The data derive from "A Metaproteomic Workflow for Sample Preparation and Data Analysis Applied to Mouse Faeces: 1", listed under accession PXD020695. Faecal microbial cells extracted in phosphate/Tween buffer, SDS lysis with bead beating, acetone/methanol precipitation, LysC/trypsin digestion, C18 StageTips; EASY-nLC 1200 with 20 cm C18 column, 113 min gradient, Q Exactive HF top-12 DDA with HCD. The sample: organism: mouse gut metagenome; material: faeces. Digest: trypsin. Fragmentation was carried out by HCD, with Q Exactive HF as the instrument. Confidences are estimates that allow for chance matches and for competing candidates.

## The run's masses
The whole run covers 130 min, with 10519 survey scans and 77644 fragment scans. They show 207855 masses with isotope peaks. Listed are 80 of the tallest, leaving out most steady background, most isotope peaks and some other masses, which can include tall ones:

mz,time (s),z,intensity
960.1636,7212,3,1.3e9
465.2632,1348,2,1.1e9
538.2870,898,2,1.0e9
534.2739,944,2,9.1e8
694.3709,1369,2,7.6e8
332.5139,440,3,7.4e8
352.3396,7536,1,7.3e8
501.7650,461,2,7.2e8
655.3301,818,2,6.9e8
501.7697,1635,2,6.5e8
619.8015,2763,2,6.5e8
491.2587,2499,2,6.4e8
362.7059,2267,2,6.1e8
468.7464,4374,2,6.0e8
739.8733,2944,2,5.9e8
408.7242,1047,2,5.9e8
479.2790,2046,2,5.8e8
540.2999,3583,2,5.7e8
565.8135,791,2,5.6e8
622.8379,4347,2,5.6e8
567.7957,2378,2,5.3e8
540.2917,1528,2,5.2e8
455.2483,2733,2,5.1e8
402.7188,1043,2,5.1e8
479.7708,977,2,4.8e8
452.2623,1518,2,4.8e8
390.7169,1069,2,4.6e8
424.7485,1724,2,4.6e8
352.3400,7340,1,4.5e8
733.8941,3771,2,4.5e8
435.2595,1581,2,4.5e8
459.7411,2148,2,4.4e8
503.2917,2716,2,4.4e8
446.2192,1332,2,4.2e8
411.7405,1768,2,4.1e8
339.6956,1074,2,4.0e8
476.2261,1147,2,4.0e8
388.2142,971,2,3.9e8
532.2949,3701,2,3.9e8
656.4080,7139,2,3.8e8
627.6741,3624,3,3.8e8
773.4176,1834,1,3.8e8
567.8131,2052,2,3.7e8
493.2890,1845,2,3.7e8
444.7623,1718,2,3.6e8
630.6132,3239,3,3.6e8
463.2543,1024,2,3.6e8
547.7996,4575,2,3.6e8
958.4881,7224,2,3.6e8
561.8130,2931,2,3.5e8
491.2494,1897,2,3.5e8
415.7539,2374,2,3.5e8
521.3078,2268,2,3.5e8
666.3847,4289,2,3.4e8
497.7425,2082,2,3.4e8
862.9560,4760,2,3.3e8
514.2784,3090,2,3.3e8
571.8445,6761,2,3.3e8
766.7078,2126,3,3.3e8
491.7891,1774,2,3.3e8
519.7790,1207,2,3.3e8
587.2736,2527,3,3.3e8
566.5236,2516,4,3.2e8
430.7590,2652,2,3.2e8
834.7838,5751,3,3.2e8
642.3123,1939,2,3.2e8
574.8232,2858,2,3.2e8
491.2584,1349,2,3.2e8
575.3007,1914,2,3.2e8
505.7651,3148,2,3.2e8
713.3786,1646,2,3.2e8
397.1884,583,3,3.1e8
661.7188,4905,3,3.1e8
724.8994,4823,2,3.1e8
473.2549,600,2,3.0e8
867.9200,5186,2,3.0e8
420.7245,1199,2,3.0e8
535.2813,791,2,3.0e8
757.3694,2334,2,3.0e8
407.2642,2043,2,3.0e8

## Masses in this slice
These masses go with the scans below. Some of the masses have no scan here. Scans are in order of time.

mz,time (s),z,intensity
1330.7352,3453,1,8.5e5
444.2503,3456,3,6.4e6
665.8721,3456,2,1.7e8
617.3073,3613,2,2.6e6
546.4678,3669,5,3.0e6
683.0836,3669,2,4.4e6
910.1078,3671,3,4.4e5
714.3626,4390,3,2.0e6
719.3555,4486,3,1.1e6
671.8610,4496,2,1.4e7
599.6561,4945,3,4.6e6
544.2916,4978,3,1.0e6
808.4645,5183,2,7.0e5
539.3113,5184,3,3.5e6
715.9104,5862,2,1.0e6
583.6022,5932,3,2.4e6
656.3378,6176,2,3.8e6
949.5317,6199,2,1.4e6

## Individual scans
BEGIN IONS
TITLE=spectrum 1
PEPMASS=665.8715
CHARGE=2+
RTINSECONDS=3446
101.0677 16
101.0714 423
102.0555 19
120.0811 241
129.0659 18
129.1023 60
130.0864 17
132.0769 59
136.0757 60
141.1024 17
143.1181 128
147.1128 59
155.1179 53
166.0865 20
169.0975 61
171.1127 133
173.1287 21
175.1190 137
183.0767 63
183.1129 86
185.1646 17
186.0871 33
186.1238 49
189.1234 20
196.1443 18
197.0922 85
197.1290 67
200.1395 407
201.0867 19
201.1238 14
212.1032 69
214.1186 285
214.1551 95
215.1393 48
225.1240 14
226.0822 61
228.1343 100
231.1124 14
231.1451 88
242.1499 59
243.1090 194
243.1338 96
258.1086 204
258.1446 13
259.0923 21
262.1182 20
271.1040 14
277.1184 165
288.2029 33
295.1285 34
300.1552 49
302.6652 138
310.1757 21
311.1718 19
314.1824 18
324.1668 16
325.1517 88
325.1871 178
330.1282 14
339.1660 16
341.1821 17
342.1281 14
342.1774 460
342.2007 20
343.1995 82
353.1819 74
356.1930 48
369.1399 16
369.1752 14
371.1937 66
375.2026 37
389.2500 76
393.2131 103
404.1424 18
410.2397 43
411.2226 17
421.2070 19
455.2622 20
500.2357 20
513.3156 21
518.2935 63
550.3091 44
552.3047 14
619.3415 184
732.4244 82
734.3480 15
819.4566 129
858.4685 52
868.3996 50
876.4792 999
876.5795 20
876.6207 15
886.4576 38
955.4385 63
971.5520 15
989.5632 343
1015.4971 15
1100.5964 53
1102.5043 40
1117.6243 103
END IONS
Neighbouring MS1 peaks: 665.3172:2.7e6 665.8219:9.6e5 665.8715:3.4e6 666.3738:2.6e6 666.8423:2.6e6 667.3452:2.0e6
Annotated peaks: 175.1190 = y1 +R, 288.2029 = y2 +L, 389.2500 = y3 +T, 518.2935 = y4 +E, 619.3415 = y5 +T, 732.4244 = y6 +L, 819.4566 = y7 +S, 876.4792 = y8 +G, 989.5632 = y9 +I, 1117.6243 = y10 +Q, 214.1186 = b2 +VN, 342.1774 = b3 +Q, 455.2622 = b4 +I, 858.4685 = y8-H2O, 971.5520 = y9-H2O, 1100.5964 = y10-NH3, 550.3091 = y10-H2O^2, 197.0922 = b2-NH3, 324.1668 = b3-H2O, 325.1517 = b3-NH3, 186.1238 = a2, 314.1824 = a3, 143.1181 = internal-IG-CO, 171.1127 = internal-IG, 173.1287 = internal-SL-CO, 183.1129 = internal-SL-H2O, 197.1290 = internal-LT-H2O, 201.1238 = internal-SL, 214.1551 = internal-QI-CO, 215.1393 = internal-LT, 242.1499 = internal-QI, 243.1090 = internal-NQ, 258.1446 = internal-IGS, 356.1930 = internal-NQI, 101.0714 = immonium Q, 102.0555 = immonium E
Assignment: VNQIGSLTETLR
How sure: 99%

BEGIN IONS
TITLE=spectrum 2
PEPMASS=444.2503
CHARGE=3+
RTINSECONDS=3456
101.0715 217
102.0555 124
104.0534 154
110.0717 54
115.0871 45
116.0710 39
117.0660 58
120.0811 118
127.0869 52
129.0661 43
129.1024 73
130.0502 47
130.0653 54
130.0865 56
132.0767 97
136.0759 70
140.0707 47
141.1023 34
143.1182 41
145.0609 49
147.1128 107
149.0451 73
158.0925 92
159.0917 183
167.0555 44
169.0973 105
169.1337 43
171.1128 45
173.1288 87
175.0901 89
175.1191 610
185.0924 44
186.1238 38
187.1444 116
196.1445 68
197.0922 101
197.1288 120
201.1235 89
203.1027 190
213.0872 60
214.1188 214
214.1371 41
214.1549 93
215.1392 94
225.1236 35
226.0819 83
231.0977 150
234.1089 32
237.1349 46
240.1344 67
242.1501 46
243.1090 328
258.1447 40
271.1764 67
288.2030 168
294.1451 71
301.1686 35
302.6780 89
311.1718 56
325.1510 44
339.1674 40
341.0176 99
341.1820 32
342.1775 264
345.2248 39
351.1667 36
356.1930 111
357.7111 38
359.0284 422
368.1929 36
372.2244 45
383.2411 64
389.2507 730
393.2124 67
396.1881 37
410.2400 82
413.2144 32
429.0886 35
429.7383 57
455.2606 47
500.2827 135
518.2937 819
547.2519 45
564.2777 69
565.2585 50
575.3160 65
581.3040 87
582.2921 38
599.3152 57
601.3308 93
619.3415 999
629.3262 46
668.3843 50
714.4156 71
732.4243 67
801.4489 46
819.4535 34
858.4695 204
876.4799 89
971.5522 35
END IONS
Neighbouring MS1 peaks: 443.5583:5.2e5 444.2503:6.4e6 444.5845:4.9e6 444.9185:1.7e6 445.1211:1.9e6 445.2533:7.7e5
Same neutral mass as scan 1, in a different charge state and at about the same time. Recurring here: that scan's y1, y2, y3, y4, y5, y6, y7 and y8.
Annotated peaks: 175.1191 = y1 +R, 288.2030 = y2 +L, 389.2507 = y3 +T, 518.2937 = y4 +E, 619.3415 = y5 +T, 732.4243 = y6 +L, 819.4535 = y7 +S, 876.4799 = y8 +G, 214.1188 = b2 +VN, 342.1775 = b3 +Q, 455.2606 = b4 +I, 599.3152 = b6 +GS, 158.0925 = y1-NH3, 271.1764 = y2-NH3, 372.2244 = y3-NH3, 500.2827 = y4-H2O, 601.3308 = y5-H2O, 301.1686 = y5-H2O^2, 714.4156 = y6-H2O, 357.7111 = y6-H2O^2, 801.4489 = y7-H2O, 858.4695 = y8-H2O, 429.7383 = y8-H2O^2, 971.5522 = y9-H2O, 197.0922 = b2-NH3, 325.1510 = b3-NH3, 581.3040 = b6-H2O, 582.2921 = b6-NH3, 186.1238 = a2, 117.0660 = internal-GS-CO, 143.1182 = internal-IG-CO, 145.0609 = internal-GS, 171.1128 = internal-IG, 173.1288 = internal-SL-CO, 187.1444 = internal-LT-CO, 197.1288 = internal-LT-H2O, 201.1235 = internal-SL, 203.1027 = internal-TE-CO, 213.0872 = internal-TE-H2O, 214.1549 = internal-QI-CO, 215.1392 = internal-LT, 231.0977 = internal-TE, 240.1344 = internal-IGS-H2O, 242.1501 = internal-QI, 243.1090 = internal-NQ, 258.1447 = internal-IGS, 356.1930 = internal-NQI, 413.2144 = internal-NQIG, 101.0715 = immonium Q, 102.0555 = immonium E
Assignment: VNQIGSLTETLR
How sure: 99%

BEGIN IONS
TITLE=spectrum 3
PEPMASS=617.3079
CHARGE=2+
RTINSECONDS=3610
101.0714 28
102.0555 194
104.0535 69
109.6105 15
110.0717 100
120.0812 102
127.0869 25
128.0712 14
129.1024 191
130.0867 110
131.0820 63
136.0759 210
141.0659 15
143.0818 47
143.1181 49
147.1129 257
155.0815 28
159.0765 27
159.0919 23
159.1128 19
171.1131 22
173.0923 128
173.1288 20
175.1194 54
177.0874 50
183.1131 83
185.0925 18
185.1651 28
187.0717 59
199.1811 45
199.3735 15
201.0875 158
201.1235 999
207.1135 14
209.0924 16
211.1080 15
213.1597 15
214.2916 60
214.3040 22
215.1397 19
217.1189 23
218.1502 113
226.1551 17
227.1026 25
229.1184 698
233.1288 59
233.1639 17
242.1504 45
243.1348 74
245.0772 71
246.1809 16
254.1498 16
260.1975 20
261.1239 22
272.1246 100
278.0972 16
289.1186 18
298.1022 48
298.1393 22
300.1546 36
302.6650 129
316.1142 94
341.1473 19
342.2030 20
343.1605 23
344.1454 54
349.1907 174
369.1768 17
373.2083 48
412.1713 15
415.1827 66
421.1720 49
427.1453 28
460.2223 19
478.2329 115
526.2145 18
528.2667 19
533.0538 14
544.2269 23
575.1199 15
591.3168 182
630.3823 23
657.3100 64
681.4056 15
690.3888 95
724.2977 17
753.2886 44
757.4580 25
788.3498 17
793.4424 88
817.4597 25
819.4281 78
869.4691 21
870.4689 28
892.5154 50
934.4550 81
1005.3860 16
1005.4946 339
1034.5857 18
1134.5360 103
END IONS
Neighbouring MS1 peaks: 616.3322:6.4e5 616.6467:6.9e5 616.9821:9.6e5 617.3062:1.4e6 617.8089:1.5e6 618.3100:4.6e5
Annotated peaks: 147.1129 = y1 +K, 218.1502 = y2 +A, 349.1907 = y3 +M, 478.2329 = y4 +E, 591.3168 = y5 +L, 690.3888 = y6 +V, 819.4281 = y7 +E, 934.4550 = y8 +D, 1005.4946 = y9 +A, 1134.5360 = y10 +E, 229.1184 = b2 +VE, 300.1546 = b3 +A, 415.1827 = b4 +D, 544.2269 = b5 +E, 129.1024 = y1-H2O, 130.0867 = y1-NH3, 460.2223 = y4-H2O, 211.1080 = b2-H2O, 526.2145 = b5-H2O, 201.1235 = a2, 159.0765 = internal-AD-CO, 173.0923 = internal-EA-CO, 185.1651 = internal-VL-CO, 187.0717 = internal-AD, 201.0875 = internal-EA, 213.1597 = internal-VL, 215.1397 = internal-LE-CO, 243.1348 = internal-LE, 245.0772 = internal-DE, 298.1022 = internal-EAD-H2O, 316.1142 = internal-EAD, 342.2030 = internal-EVL, 344.1454 = internal-DEV, 102.0555 = immonium E, 104.0535 = immonium M
Assignment: VEADEVLEMAK
How sure: 99%

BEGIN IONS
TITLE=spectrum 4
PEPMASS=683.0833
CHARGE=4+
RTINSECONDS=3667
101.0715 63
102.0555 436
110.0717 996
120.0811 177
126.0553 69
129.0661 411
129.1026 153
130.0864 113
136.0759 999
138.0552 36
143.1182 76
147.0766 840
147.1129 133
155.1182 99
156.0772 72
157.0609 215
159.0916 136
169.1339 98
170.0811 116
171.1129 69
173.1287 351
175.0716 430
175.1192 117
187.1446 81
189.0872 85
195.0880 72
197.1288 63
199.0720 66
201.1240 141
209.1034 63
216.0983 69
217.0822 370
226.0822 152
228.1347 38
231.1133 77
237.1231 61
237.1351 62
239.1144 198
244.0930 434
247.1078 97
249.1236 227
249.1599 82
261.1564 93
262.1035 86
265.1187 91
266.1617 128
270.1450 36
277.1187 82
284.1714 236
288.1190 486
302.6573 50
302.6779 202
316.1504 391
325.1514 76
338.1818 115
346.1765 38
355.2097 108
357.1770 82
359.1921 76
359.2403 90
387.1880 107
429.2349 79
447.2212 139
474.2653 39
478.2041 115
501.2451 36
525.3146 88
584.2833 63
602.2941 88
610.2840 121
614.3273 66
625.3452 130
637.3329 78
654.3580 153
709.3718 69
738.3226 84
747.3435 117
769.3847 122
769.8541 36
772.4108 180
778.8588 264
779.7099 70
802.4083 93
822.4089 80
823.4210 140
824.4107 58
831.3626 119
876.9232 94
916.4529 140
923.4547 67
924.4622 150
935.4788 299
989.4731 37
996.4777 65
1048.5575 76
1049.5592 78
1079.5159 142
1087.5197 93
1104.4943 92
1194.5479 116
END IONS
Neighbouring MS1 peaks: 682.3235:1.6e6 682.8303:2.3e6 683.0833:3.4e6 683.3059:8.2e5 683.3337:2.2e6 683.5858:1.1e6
Annotated peaks: 147.1129 = y1 +K, 284.1714 = y2 +H, 355.2097 = y3 +A, 525.3146 = y5 +GL, 654.3580 = y6 +E, 769.3847 = y7 +D, 916.4529 = y8 +F, 1079.5159 = y9 +Y, 1194.5479 = y10 +D, 778.8588 = y14^2, 876.9232 = y16^2 +PV, 175.0716 = b2 +SS, 262.1035 = b3 +S, 129.1026 = y1-H2O, 130.0864 = y1-NH3, 266.1617 = y2-H2O, 338.1818 = y3-NH3, 637.3329 = y6-NH3, 769.8541 = y14-H2O^2, 1087.5197 = y20-NH3^2, 157.0609 = b2-H2O, 244.0930 = b3-H2O, 357.1770 = b4-H2O, 147.0766 = a2, 101.0715 = internal-AG-CO, 129.0661 = internal-AG, 143.1182 = internal-GL-CO, 169.1339 = internal-PV-CO, 171.1129 = internal-GL, 173.1287 = internal-SL-CO, 195.0880 = internal-GH, 197.1288 = internal-PV, 201.1240 = internal-SL, 209.1034 = internal-AH, 237.1231 = internal-YT-CO, 237.1351 = internal-VH, 239.1144 = internal-HT, 247.1078 = internal-YT-H2O, 265.1187 = internal-YT, 478.2041 = internal-PAGHD, 501.2451 = internal-YTVH, 102.0555 = immonium E, 110.0717 = immonium H, 120.0811 = immonium F, 136.0759 = immonium Y
Assignment: SSSLYTVHTPVPAGHDYFDEGLAHK selected as M+1
How sure: 99%

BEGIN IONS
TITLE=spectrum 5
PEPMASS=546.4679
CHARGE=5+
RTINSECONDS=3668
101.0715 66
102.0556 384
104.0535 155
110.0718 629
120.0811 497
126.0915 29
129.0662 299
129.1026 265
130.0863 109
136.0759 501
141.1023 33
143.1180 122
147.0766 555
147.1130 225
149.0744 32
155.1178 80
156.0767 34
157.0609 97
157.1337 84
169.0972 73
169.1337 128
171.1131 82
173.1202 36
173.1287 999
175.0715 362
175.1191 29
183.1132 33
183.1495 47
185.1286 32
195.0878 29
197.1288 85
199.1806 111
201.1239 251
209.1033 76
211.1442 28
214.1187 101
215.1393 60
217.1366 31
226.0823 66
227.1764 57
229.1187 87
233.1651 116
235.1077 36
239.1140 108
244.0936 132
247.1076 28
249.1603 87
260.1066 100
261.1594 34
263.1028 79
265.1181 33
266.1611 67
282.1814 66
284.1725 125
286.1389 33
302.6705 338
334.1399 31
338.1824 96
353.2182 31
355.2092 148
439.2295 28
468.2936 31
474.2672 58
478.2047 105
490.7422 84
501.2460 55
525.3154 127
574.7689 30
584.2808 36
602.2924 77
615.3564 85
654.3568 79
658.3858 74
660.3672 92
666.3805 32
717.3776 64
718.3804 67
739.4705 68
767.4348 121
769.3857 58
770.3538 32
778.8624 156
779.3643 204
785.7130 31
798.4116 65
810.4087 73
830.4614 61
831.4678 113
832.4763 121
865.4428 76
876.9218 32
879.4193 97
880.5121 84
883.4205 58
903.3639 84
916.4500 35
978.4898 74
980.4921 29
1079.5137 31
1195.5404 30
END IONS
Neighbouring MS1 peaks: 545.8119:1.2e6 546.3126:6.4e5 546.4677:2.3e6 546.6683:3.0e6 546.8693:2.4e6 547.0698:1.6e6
Annotated peaks: 147.1130 = y1 +K, 284.1725 = y2 +H, 355.2092 = y3 +A, 468.2936 = y4 +L, 525.3154 = y5 +G, 654.3568 = y6 +E, 769.3857 = y7 +D, 916.4500 = y8 +F, 1079.5137 = y9 +Y, 778.8624 = y14^2, 876.9218 = y16^2 +PV, 175.0715 = b2 +SS, 129.1026 = y1-H2O, 130.0863 = y1-NH3, 266.1611 = y2-H2O, 338.1824 = y3-NH3, 770.3538 = y14-NH3^2, 157.0609 = b2-H2O, 244.0936 = b3-H2O, 147.0766 = a2, 439.2295 = internal-TVHT, 478.2047 = internal-PAGHD, 501.2460 = internal-YTVH, 102.0556 = immonium E, 110.0718 = immonium H, 120.0811 = immonium F, 136.0759 = immonium Y, 779.3643 = y14^2+i
Assignment: SSSLYTVHTPVPAGHDYFDEGLAHK
How sure: 99%

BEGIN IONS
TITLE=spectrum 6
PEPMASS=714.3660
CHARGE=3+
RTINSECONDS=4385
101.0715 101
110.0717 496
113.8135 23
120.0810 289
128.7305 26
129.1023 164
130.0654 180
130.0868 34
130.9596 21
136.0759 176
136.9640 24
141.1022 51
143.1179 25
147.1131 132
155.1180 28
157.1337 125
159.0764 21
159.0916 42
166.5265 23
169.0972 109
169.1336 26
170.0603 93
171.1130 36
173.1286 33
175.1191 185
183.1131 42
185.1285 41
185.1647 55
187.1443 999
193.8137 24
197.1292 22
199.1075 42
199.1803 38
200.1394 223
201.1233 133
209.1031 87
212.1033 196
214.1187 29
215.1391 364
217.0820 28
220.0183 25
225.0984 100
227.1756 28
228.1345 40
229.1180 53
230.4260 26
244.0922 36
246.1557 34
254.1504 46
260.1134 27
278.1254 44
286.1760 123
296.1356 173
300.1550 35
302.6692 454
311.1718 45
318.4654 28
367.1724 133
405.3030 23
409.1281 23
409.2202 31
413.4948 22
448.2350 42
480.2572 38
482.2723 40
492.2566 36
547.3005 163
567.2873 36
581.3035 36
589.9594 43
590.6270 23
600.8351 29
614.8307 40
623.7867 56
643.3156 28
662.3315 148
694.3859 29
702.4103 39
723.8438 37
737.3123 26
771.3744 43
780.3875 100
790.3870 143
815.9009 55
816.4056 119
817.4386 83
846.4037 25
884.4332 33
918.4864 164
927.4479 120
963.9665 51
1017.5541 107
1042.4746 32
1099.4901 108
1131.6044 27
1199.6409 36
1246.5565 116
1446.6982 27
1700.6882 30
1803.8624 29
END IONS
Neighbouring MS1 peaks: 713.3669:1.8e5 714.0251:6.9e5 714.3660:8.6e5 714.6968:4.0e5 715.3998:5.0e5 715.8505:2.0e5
Annotated peaks: 175.1191 = y1 +R, 246.1557 = y2 +A, 448.2350 = y4 +MA, 547.3005 = y5 +V, 662.3315 = y6 +D, 790.3870 = y7 +Q, 927.4479 = y8 +H, 1042.4746 = y9 +D, 1099.4901 = y10 +G, 1246.5565 = y11 +F, 623.7867 = y11^2, 723.8438 = y13^2 +SI, 780.3875 = y14^2 +L, 815.9009 = y15^2 +A, 884.4332 = y16^2 +H, 215.1391 = b2 +TI, 286.1760 = b3 +A, 581.3035 = b6 +SHA, 694.3859 = b7 +L, 771.3744 = y14-H2O^2, 197.1292 = b2-H2O, 492.2566 = b5-H2O, 187.1443 = a2, 157.1337 = internal-IA-CO, 159.0764 = internal-AS, 173.1286 = internal-LS-CO, 183.1131 = internal-LS-H2O, 185.1285 = internal-IA, 201.1233 = internal-LS, 209.1031 = internal-HA, 225.0984 = internal-SH, 244.0922 = internal-QD, 278.1254 = internal-ASH-H2O, 296.1356 = internal-ASH, 367.1724 = internal-ASHA, 409.2202 = internal-IASH, 101.0715 = immonium Q, 110.0717 = immonium H, 120.0810 = immonium F, 816.4056 = y15^2+i
Assignment: TIASHALSIFGDHQDVMAAR selected as M+1
How sure: 99%

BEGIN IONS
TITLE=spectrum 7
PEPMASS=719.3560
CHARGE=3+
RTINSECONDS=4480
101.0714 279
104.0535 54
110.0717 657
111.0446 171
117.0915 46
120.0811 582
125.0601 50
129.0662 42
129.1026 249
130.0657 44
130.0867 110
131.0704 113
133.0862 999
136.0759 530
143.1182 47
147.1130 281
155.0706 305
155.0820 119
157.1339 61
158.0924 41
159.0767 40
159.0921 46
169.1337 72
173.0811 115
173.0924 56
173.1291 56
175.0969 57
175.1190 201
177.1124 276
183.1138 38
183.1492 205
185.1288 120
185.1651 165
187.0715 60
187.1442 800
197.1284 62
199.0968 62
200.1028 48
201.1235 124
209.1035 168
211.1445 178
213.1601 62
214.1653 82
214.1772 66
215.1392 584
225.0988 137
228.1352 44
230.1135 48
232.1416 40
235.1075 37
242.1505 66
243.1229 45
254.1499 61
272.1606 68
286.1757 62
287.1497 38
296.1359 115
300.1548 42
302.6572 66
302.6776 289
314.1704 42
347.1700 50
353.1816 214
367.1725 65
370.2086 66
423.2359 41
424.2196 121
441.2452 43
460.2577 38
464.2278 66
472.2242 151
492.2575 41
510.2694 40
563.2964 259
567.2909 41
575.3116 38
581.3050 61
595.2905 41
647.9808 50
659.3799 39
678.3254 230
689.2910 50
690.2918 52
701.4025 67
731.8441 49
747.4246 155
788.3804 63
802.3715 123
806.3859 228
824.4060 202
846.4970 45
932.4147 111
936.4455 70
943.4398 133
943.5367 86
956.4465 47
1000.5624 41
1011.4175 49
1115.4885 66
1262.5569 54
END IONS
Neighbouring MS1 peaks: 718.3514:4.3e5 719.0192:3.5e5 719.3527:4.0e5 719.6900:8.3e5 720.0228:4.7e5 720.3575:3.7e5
Annotated peaks: 175.1190 = y1 +R, 464.2278 = y4 +M[Oxidation]AA, 563.2964 = y5 +V, 678.3254 = y6 +D, 806.3859 = y7 +Q, 943.4398 = y8 +H, 472.2242 = y8^2, 1115.4885 = y10 +GD, 1262.5569 = y11 +F, 731.8441 = y13^2 +SI, 788.3804 = y14^2 +L, 647.9808 = y18^3, 215.1392 = b2 +TI, 286.1757 = b3 +A, 510.2694 = b5 +SH, 581.3050 = b6 +A, 158.0924 = y1-NH3, 197.1284 = b2-H2O, 492.2575 = b5-H2O, 187.1442 = a2, 254.1499 = internal-IAS-H2O, 272.1606 = internal-IAS, 296.1359 = internal-ASH, 367.1725 = internal-ASHA, 101.0714 = immonium Q, 104.0535 = immonium M, 110.0717 = immonium H, 120.0811 = immonium F
Assignment: TIASHALSIFGDHQDVM[Oxidation]AAR
How sure: 99%

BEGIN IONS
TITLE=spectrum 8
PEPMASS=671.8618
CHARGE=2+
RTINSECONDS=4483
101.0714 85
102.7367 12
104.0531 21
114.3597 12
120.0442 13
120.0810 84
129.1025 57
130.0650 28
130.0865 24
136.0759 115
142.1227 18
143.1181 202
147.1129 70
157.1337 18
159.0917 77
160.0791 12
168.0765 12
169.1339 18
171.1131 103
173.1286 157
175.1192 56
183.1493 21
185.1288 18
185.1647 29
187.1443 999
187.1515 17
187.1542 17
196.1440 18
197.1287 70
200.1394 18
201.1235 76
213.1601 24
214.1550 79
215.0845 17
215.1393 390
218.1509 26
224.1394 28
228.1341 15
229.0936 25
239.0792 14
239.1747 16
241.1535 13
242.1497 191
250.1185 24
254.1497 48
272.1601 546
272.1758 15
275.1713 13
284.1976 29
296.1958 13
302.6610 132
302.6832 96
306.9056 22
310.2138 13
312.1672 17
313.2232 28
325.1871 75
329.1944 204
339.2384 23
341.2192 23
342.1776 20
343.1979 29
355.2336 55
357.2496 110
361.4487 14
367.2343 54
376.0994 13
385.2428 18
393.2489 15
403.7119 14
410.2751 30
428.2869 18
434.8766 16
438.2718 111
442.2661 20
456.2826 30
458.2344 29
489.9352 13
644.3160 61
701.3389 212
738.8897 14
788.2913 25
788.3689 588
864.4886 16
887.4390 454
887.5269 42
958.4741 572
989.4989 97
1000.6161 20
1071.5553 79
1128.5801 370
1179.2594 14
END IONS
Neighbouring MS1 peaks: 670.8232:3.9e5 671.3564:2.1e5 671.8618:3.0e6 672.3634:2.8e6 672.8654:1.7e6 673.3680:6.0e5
Annotated peaks: 175.1192 = y1 +R, 272.1758 = y2 +P, 329.1944 = y3 +G, 458.2344 = y4 +E, 644.3160 = y5 +W, 701.3389 = y6 +G, 788.3689 = y7 +S, 887.4390 = y8 +V, 958.4741 = y9 +A, 1128.5801 = y11 +GL, 215.1393 = b2 +TL, 272.1601 = b3 +G, 385.2428 = b4 +L, 456.2826 = b5 +A, 1071.5553 = b11, 312.1672 = y3-NH3, 197.1287 = b2-H2O, 254.1497 = b3-H2O, 367.2343 = b4-H2O, 438.2718 = b5-H2O, 187.1443 = a2, 357.2496 = a4, 428.2869 = a5, 143.1181 = internal-LG-CO, 157.1337 = internal-LA-CO, 171.1131 = internal-LG, 185.1288 = internal-LA, 242.1497 = internal-GLA, 284.1976 = internal-LGL, 341.2192 = internal-GLAV, 355.2336 = internal-LGLA, 159.0917 = immonium W
Assignment: TLGLAVSGWEGPR
How sure: 99%

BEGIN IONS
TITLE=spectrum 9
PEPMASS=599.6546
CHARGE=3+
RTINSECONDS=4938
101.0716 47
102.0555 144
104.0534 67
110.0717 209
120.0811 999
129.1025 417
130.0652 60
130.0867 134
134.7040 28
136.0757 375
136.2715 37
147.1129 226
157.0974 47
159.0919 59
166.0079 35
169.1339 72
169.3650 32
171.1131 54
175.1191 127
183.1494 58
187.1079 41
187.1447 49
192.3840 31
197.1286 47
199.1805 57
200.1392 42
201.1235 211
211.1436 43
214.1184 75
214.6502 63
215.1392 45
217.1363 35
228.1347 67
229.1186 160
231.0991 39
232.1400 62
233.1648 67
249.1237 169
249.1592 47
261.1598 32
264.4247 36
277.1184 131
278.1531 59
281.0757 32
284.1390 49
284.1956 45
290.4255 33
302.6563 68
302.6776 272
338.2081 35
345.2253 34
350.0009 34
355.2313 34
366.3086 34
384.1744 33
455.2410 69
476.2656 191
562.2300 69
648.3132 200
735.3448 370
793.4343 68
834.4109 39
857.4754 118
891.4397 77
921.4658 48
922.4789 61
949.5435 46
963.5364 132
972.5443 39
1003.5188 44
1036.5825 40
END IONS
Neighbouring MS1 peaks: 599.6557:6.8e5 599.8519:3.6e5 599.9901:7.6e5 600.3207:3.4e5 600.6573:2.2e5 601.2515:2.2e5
Annotated peaks: 175.1191 = y1 +R, 232.1400 = y2 +G, 345.2253 = y3 +L, 476.2656 = y4 +M, 648.3132 = y6 +GD, 735.3448 = y7 +S, 834.4109 = y8 +V, 891.4397 = y9 +G, 261.1598 = b2 +FL, 455.2410 = b4 +GH, 793.4343 = b7 +PLQ, 963.5364 = b9 +LG, 233.1648 = a2, 355.2313 = internal-LQL, 101.0716 = immonium Q, 104.0534 = immonium M, 110.0717 = immonium H, 120.0811 = immonium F
Assignment: FLGHPLQLGVSGDMLGR
How sure: 99%

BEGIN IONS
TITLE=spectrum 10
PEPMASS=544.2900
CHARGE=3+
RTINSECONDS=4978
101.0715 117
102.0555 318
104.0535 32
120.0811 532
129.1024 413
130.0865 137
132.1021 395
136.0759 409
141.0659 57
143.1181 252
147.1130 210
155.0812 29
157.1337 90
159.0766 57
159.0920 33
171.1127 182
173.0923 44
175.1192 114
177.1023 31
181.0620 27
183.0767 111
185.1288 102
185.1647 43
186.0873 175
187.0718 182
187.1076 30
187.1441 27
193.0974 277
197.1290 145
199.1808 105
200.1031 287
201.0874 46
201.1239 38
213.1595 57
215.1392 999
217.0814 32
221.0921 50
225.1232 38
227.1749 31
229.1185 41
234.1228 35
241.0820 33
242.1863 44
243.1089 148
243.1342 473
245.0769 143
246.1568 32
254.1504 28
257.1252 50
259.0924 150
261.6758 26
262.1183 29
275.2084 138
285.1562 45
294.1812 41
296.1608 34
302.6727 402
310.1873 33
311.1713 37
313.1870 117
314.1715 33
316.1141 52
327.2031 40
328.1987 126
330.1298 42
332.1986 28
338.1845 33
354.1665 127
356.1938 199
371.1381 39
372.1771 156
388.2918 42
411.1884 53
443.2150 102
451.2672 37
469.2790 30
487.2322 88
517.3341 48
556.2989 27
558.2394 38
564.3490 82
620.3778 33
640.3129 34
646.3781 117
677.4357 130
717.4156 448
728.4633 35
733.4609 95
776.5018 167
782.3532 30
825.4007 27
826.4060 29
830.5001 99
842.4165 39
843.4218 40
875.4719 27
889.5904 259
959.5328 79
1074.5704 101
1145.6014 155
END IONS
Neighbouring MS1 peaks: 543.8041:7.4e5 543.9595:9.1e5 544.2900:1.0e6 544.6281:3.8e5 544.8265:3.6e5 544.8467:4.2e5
Annotated peaks: 147.1130 = y1 +K, 275.2084 = y2 +K, 388.2918 = y3 +I, 517.3341 = y4 +E, 646.3781 = y5 +E, 717.4156 = y6 +A, 830.5001 = y7 +I, 1074.5704 = y9 +DE, 1145.6014 = y10 +A, 243.1342 = b2 +LE, 372.1771 = b3 +E, 556.2989 = b5 +LA, 129.1024 = y1-H2O, 130.0865 = y1-NH3, 225.1232 = b2-H2O, 354.1665 = b3-H2O, 782.3532 = b7-H2O, 215.1392 = a2, 296.1608 = internal-ELA-H2O, 314.1715 = internal-ELA, 316.1141 = internal-ADE, 330.1298 = internal-AEE, 443.2150 = internal-EELA, 102.0555 = immonium E
Assignment: LEELADEIAEEIKK selected as M+1
How sure: 99%

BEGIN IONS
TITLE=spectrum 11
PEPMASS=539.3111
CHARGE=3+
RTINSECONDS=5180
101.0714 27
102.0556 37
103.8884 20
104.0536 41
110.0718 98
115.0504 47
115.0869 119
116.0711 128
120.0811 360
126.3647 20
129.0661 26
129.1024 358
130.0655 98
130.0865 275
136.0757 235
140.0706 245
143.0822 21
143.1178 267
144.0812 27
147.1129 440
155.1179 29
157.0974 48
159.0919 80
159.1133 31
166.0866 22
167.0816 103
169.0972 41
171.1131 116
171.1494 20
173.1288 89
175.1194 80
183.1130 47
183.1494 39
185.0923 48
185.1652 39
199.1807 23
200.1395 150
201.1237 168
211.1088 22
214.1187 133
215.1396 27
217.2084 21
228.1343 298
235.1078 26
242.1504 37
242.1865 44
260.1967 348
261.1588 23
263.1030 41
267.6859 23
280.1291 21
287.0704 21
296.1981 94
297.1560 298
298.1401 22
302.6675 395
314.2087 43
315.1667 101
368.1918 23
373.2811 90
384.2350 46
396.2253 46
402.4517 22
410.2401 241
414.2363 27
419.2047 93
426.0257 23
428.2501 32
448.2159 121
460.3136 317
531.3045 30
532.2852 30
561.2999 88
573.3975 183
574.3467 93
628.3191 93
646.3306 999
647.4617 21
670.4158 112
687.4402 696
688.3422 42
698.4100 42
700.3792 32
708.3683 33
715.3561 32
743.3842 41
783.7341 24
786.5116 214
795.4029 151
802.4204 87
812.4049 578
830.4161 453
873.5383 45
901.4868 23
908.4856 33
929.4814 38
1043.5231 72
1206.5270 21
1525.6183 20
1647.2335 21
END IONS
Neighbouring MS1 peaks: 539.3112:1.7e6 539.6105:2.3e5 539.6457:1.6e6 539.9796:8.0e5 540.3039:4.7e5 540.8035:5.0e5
Annotated peaks: 147.1129 = y1 +K, 260.1967 = y2 +I, 373.2811 = y3 +I, 460.3136 = y4 +S, 573.3975 = y5 +L, 687.4402 = y6 +N, 786.5116 = y7 +V, 873.5383 = y8 +S, 115.0504 = b2 +GG, 228.1343 = b3 +I, 384.2350 = b4 +R, 531.3045 = b5 +F, 646.3306 = b6 +D, 743.3842 = b7 +P, 830.4161 = b8 +S, 929.4814 = b9 +V, 1043.5231 = b10 +N, 129.1024 = y1-H2O, 130.0865 = y1-NH3, 242.1865 = y2-H2O, 670.4158 = y6-NH3, 628.3191 = b6-H2O, 812.4049 = b8-H2O, 200.1395 = a3, 802.4204 = a8, 901.4868 = a9, 143.1178 = internal-GI-CO, 157.0974 = internal-PS-CO, 167.0816 = internal-PS-H2O, 171.1131 = internal-GI, 173.1288 = internal-LS-CO, 183.1130 = internal-LS-H2O, 185.0923 = internal-PS, 201.1237 = internal-LS, 214.1187 = internal-VN, 235.1078 = internal-FD-CO, 263.1030 = internal-FD, 296.1981 = internal-LSI-H2O, 297.1560 = internal-NLS-H2O, 314.2087 = internal-LSI, 315.1667 = internal-NLS, 414.2363 = internal-SVNL, 419.2047 = internal-RFD, 428.2501 = internal-NLSI, 532.2852 = internal-IRFD, 120.0811 = immonium F
Assignment: GGIRFDPSVNLSIIK
How sure: 99%

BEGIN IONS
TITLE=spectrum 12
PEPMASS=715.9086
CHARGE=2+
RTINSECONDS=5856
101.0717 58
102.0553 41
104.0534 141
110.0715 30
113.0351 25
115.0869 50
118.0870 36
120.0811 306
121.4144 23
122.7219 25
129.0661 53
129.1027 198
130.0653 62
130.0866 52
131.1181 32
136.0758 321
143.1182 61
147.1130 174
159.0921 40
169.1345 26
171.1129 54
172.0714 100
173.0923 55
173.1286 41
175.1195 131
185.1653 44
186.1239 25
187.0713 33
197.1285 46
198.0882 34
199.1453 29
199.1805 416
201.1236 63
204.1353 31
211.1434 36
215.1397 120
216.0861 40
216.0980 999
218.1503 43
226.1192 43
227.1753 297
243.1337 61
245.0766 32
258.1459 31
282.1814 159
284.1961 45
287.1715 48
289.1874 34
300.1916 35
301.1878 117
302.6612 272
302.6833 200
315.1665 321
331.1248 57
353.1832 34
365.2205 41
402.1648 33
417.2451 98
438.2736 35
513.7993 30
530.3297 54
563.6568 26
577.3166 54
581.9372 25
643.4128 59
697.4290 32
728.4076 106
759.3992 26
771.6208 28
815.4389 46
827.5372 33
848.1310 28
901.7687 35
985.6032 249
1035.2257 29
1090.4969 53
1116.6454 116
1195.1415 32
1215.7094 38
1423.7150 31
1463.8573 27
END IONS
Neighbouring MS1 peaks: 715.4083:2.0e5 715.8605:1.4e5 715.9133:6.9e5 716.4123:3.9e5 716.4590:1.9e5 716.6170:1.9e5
Annotated peaks: 147.1130 = y1 +K, 218.1503 = y2 +A, 289.1874 = y3 +A, 417.2451 = y4 +Q, 530.3297 = y5 +L, 643.4128 = y6 +L, 827.5372 = y8 +LA, 985.6032 = y10 +GT, 1116.6454 = y11 +M, 1215.7094 = y12 +V, 216.0980 = b2 +TN, 315.1665 = b3 +V, 129.1027 = y1-H2O, 130.0866 = y1-NH3, 201.1236 = y2-NH3, 697.4290 = y7-NH3, 198.0882 = b2-H2O, 287.1715 = a3, 101.0717 = immonium Q, 104.0534 = immonium M
Assignment: TNVMGTLALLQAAK
How sure: 50%
Also possible: TNVMGTIALLQAAK (50%)
Mass alone cannot separate the I and L versions.

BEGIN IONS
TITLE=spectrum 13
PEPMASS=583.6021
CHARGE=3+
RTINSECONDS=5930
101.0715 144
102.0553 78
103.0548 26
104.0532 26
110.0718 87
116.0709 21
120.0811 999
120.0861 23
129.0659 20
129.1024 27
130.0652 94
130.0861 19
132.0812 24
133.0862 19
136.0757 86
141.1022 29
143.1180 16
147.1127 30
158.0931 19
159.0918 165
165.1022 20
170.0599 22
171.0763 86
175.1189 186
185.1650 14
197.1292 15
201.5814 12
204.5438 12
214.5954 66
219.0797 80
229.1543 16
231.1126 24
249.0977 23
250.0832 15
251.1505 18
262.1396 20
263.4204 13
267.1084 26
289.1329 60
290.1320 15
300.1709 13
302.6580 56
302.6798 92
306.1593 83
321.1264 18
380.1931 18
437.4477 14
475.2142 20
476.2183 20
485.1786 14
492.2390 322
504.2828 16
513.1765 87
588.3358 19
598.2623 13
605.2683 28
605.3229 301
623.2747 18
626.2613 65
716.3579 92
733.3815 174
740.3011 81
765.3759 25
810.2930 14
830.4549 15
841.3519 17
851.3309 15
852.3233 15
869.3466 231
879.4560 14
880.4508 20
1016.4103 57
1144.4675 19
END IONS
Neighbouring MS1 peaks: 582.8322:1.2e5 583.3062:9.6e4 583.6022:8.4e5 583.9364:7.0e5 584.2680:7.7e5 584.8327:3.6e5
Annotated peaks: 175.1189 = y1 +R, 306.1593 = y2 +M, 492.2390 = y3 +W, 605.3229 = y4 +I, 733.3815 = y5 +Q, 880.4508 = y6 +F, 513.1765 = b4, 626.2613 = b5 +L, 740.3011 = b6 +N, 869.3466 = b7 +E, 1016.4103 = b8 +F, 1144.4675 = b9 +Q, 158.0931 = y1-NH3, 289.1329 = y2-NH3, 475.2142 = y3-NH3, 716.3579 = y5-NH3, 851.3309 = b7-H2O, 852.3233 = b7-NH3, 219.0797 = a2, 485.1786 = a4, 598.2623 = a5, 841.3519 = a7, 249.0977 = internal-EH-H2O, 251.1505 = internal-HL, 267.1084 = internal-EH, 300.1709 = internal-IW, 380.1931 = internal-EHL, 101.0715 = immonium Q, 102.0553 = immonium E, 104.0532 = immonium M, 110.0718 = immonium H, 120.0811 = immonium F, 159.0918 = immonium W
Assignment: DMEHLNEFQIWMR
How sure: 99%

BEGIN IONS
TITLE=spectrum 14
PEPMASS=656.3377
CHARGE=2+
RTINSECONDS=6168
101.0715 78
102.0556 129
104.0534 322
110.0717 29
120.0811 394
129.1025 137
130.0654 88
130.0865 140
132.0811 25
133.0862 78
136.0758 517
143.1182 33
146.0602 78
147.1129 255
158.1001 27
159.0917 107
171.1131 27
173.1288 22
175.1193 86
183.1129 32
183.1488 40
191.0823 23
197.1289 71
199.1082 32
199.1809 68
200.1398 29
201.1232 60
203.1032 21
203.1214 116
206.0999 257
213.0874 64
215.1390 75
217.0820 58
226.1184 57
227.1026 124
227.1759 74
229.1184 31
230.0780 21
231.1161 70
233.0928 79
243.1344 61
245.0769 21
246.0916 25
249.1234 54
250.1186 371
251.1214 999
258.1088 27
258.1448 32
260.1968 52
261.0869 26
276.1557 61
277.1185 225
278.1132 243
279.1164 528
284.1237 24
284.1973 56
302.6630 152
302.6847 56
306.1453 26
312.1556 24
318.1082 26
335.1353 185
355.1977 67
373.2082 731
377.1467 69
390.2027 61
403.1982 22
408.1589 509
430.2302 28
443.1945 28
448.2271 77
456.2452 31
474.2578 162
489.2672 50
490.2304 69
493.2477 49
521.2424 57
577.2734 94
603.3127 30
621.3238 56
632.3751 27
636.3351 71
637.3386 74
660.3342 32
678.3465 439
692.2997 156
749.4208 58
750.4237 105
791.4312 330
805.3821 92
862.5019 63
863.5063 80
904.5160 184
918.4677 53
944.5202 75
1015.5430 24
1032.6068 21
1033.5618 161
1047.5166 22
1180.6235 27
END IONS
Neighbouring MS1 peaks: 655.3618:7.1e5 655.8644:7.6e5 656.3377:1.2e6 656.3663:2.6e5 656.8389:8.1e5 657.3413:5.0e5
Annotated peaks: 147.1129 = y1 +K, 276.1557 = y2 +E, 373.2082 = y3 +P, 474.2578 = y4 +T, 621.3238 = y5 +F, 678.3465 = y6 +G, 791.4312 = y7 +L, 904.5160 = y8 +I, 1033.5618 = y9 +E, 1180.6235 = y10 +F, 279.1164 = b2 +MF, 408.1589 = b3 +E, 521.2424 = b4 +I, 129.1025 = y1-H2O, 130.0865 = y1-NH3, 258.1448 = y2-H2O, 355.1977 = y3-H2O, 456.2452 = y4-H2O, 603.3127 = y5-H2O, 660.3342 = y6-H2O, 1015.5430 = y9-H2O, 251.1214 = a2, 493.2477 = a4, 143.1182 = internal-LG-CO, 171.1131 = internal-LG, 199.1082 = internal-TP, 199.1809 = internal-IL-CO, 215.1390 = internal-EI-CO, 227.1026 = internal-PE, 227.1759 = internal-IL, 243.1344 = internal-EI, 249.1234 = internal-FT, 277.1185 = internal-FE, 284.1973 = internal-ILG, 306.1453 = internal-GFT, 390.2027 = internal-FEI, 403.1982 = internal-GFTP, 102.0556 = immonium E, 104.0534 = immonium M, 120.0811 = immonium F
Assignment: MFEILGFTPEK
How sure: 50%
Also possible: MFELLGFTPEK (50%)
Mass alone cannot separate the I and L versions.

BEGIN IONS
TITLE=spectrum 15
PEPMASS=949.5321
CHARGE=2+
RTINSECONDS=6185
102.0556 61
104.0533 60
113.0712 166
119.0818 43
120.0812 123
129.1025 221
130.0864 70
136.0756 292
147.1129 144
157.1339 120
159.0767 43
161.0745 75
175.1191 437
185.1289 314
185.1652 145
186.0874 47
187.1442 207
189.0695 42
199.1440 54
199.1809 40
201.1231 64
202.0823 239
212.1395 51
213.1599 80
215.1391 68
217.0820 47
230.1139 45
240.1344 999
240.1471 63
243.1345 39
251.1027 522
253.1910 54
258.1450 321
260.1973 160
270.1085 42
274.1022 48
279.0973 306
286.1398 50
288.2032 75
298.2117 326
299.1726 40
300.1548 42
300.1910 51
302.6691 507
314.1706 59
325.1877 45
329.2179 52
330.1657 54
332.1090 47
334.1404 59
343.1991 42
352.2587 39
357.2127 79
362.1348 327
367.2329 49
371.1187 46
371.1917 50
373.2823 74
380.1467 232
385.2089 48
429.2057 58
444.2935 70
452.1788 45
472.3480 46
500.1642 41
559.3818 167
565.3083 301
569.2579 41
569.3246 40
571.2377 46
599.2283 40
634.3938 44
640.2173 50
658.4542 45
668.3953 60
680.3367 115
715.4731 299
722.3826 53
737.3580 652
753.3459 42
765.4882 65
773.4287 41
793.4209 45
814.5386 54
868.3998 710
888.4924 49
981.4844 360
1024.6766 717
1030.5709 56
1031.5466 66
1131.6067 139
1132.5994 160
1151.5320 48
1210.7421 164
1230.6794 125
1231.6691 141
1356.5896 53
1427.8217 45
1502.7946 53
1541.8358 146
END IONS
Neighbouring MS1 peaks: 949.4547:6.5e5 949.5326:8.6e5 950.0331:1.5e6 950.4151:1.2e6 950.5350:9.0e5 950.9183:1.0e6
Annotated peaks: 147.1129 = y1 +K, 260.1973 = y2 +L, 373.2823 = y3 +I, 472.3480 = y4 +V, 559.3818 = y5 +S, 658.4542 = y6 +V, 715.4731 = y7 +G, 814.5386 = y8 +V, 1024.6766 = y10 +PL, 1210.7421 = y12 +GE, 1541.8358 = y15 +DDT, 159.0767 = b2 +GT, 258.1450 = b3 +V, 357.2127 = b4 +V, 129.1025 = y1-H2O, 130.0864 = y1-NH3, 240.1344 = b3-H2O, 569.2579 = b6-H2O, 329.2179 = a4, 274.1022 = internal-DTG, 300.1910 = internal-TVV, 314.1706 = internal-VVD, 332.1090 = internal-DDT, 343.1991 = internal-VGVS, 367.2329 = internal-PLVG, 102.0556 = immonium E
Assignment: GTVVDDTGEPLVGVSVILK
How sure: 99%

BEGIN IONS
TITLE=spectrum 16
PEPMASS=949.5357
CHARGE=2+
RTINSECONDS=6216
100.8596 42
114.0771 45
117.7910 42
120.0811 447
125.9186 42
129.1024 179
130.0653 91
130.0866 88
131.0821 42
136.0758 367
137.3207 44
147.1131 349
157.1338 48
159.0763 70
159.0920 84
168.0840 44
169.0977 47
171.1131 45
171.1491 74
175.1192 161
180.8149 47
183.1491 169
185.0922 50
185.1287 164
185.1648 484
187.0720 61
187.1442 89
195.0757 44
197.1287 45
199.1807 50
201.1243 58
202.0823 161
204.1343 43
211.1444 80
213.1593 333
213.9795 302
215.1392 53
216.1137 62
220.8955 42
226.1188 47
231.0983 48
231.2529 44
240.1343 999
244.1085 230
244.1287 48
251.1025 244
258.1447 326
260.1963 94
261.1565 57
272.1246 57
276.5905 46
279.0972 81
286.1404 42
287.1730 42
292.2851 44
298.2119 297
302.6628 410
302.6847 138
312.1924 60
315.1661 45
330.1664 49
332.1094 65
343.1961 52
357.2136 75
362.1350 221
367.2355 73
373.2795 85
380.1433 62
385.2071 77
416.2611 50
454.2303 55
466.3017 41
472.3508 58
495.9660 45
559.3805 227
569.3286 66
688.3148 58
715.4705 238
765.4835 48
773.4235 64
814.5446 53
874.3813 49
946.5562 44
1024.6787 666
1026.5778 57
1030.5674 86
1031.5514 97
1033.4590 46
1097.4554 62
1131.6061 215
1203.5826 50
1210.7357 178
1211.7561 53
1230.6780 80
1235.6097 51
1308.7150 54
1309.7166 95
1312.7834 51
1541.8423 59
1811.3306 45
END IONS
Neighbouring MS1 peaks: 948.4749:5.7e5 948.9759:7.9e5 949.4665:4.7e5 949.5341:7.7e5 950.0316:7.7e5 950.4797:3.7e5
The same precursor as scan 15. Shared peaks include scan 15's y3, y4, y5, y7, y8, y10, y12 and y15.
Annotated peaks: 147.1131 = y1 +K, 260.1963 = y2 +L, 373.2795 = y3 +I, 472.3508 = y4 +V, 559.3805 = y5 +S, 715.4705 = y7 +GV, 814.5446 = y8 +V, 1024.6787 = y10 +PL, 1210.7357 = y12 +GE, 1541.8423 = y15 +DDT, 159.0763 = b2 +GT, 258.1447 = b3 +V, 357.2136 = b4 +V, 688.3148 = b7 +DDT, 874.3813 = b9 +GE, 129.1024 = y1-H2O, 130.0866 = y1-NH3, 240.1343 = b3-H2O, 454.2303 = b5-H2O, 131.0821 = a2, 226.1188 = internal-GVS-H2O, 244.1287 = internal-GVS, 332.1094 = internal-DDT, 343.1961 = internal-VGVS, 367.2355 = internal-PLVG, 466.3017 = internal-PLVGV
Assignment: GTVVDDTGEPLVGVSVILK
How sure: 90%

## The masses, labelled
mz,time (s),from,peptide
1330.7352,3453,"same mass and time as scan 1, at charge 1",VNQIGSLTETLR
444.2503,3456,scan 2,VNQIGSLTETLR
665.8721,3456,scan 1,VNQIGSLTETLR
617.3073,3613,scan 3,VEADEVLEMAK
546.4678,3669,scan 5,SSSLYTVHTPVPAGHDYFDEGLAHK
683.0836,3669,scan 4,SSSLYTVHTPVPAGHDYFDEGLAHK selected as M+1
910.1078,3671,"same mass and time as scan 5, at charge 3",SSSLYTVHTPVPAGHDYFDEGLAHK
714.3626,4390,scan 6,TIASHALSIFGDHQDVMAAR selected as M+1
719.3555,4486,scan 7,TIASHALSIFGDHQDVM[Oxidation]AAR
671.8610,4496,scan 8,TLGLAVSGWEGPR
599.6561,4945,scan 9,FLGHPLQLGVSGDMLGR
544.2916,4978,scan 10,LEELADEIAEEIKK selected as M+1
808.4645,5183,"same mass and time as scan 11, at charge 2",GGIRFDPSVNLSIIK
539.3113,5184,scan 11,GGIRFDPSVNLSIIK
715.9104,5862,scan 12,TNVMGTLALLQAAK (I or L uncertain)
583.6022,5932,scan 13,DMEHLNEFQIWMR
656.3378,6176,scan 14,MFEILGFTPEK (I or L uncertain)
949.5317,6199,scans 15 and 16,GTVVDDTGEPLVGVSVILK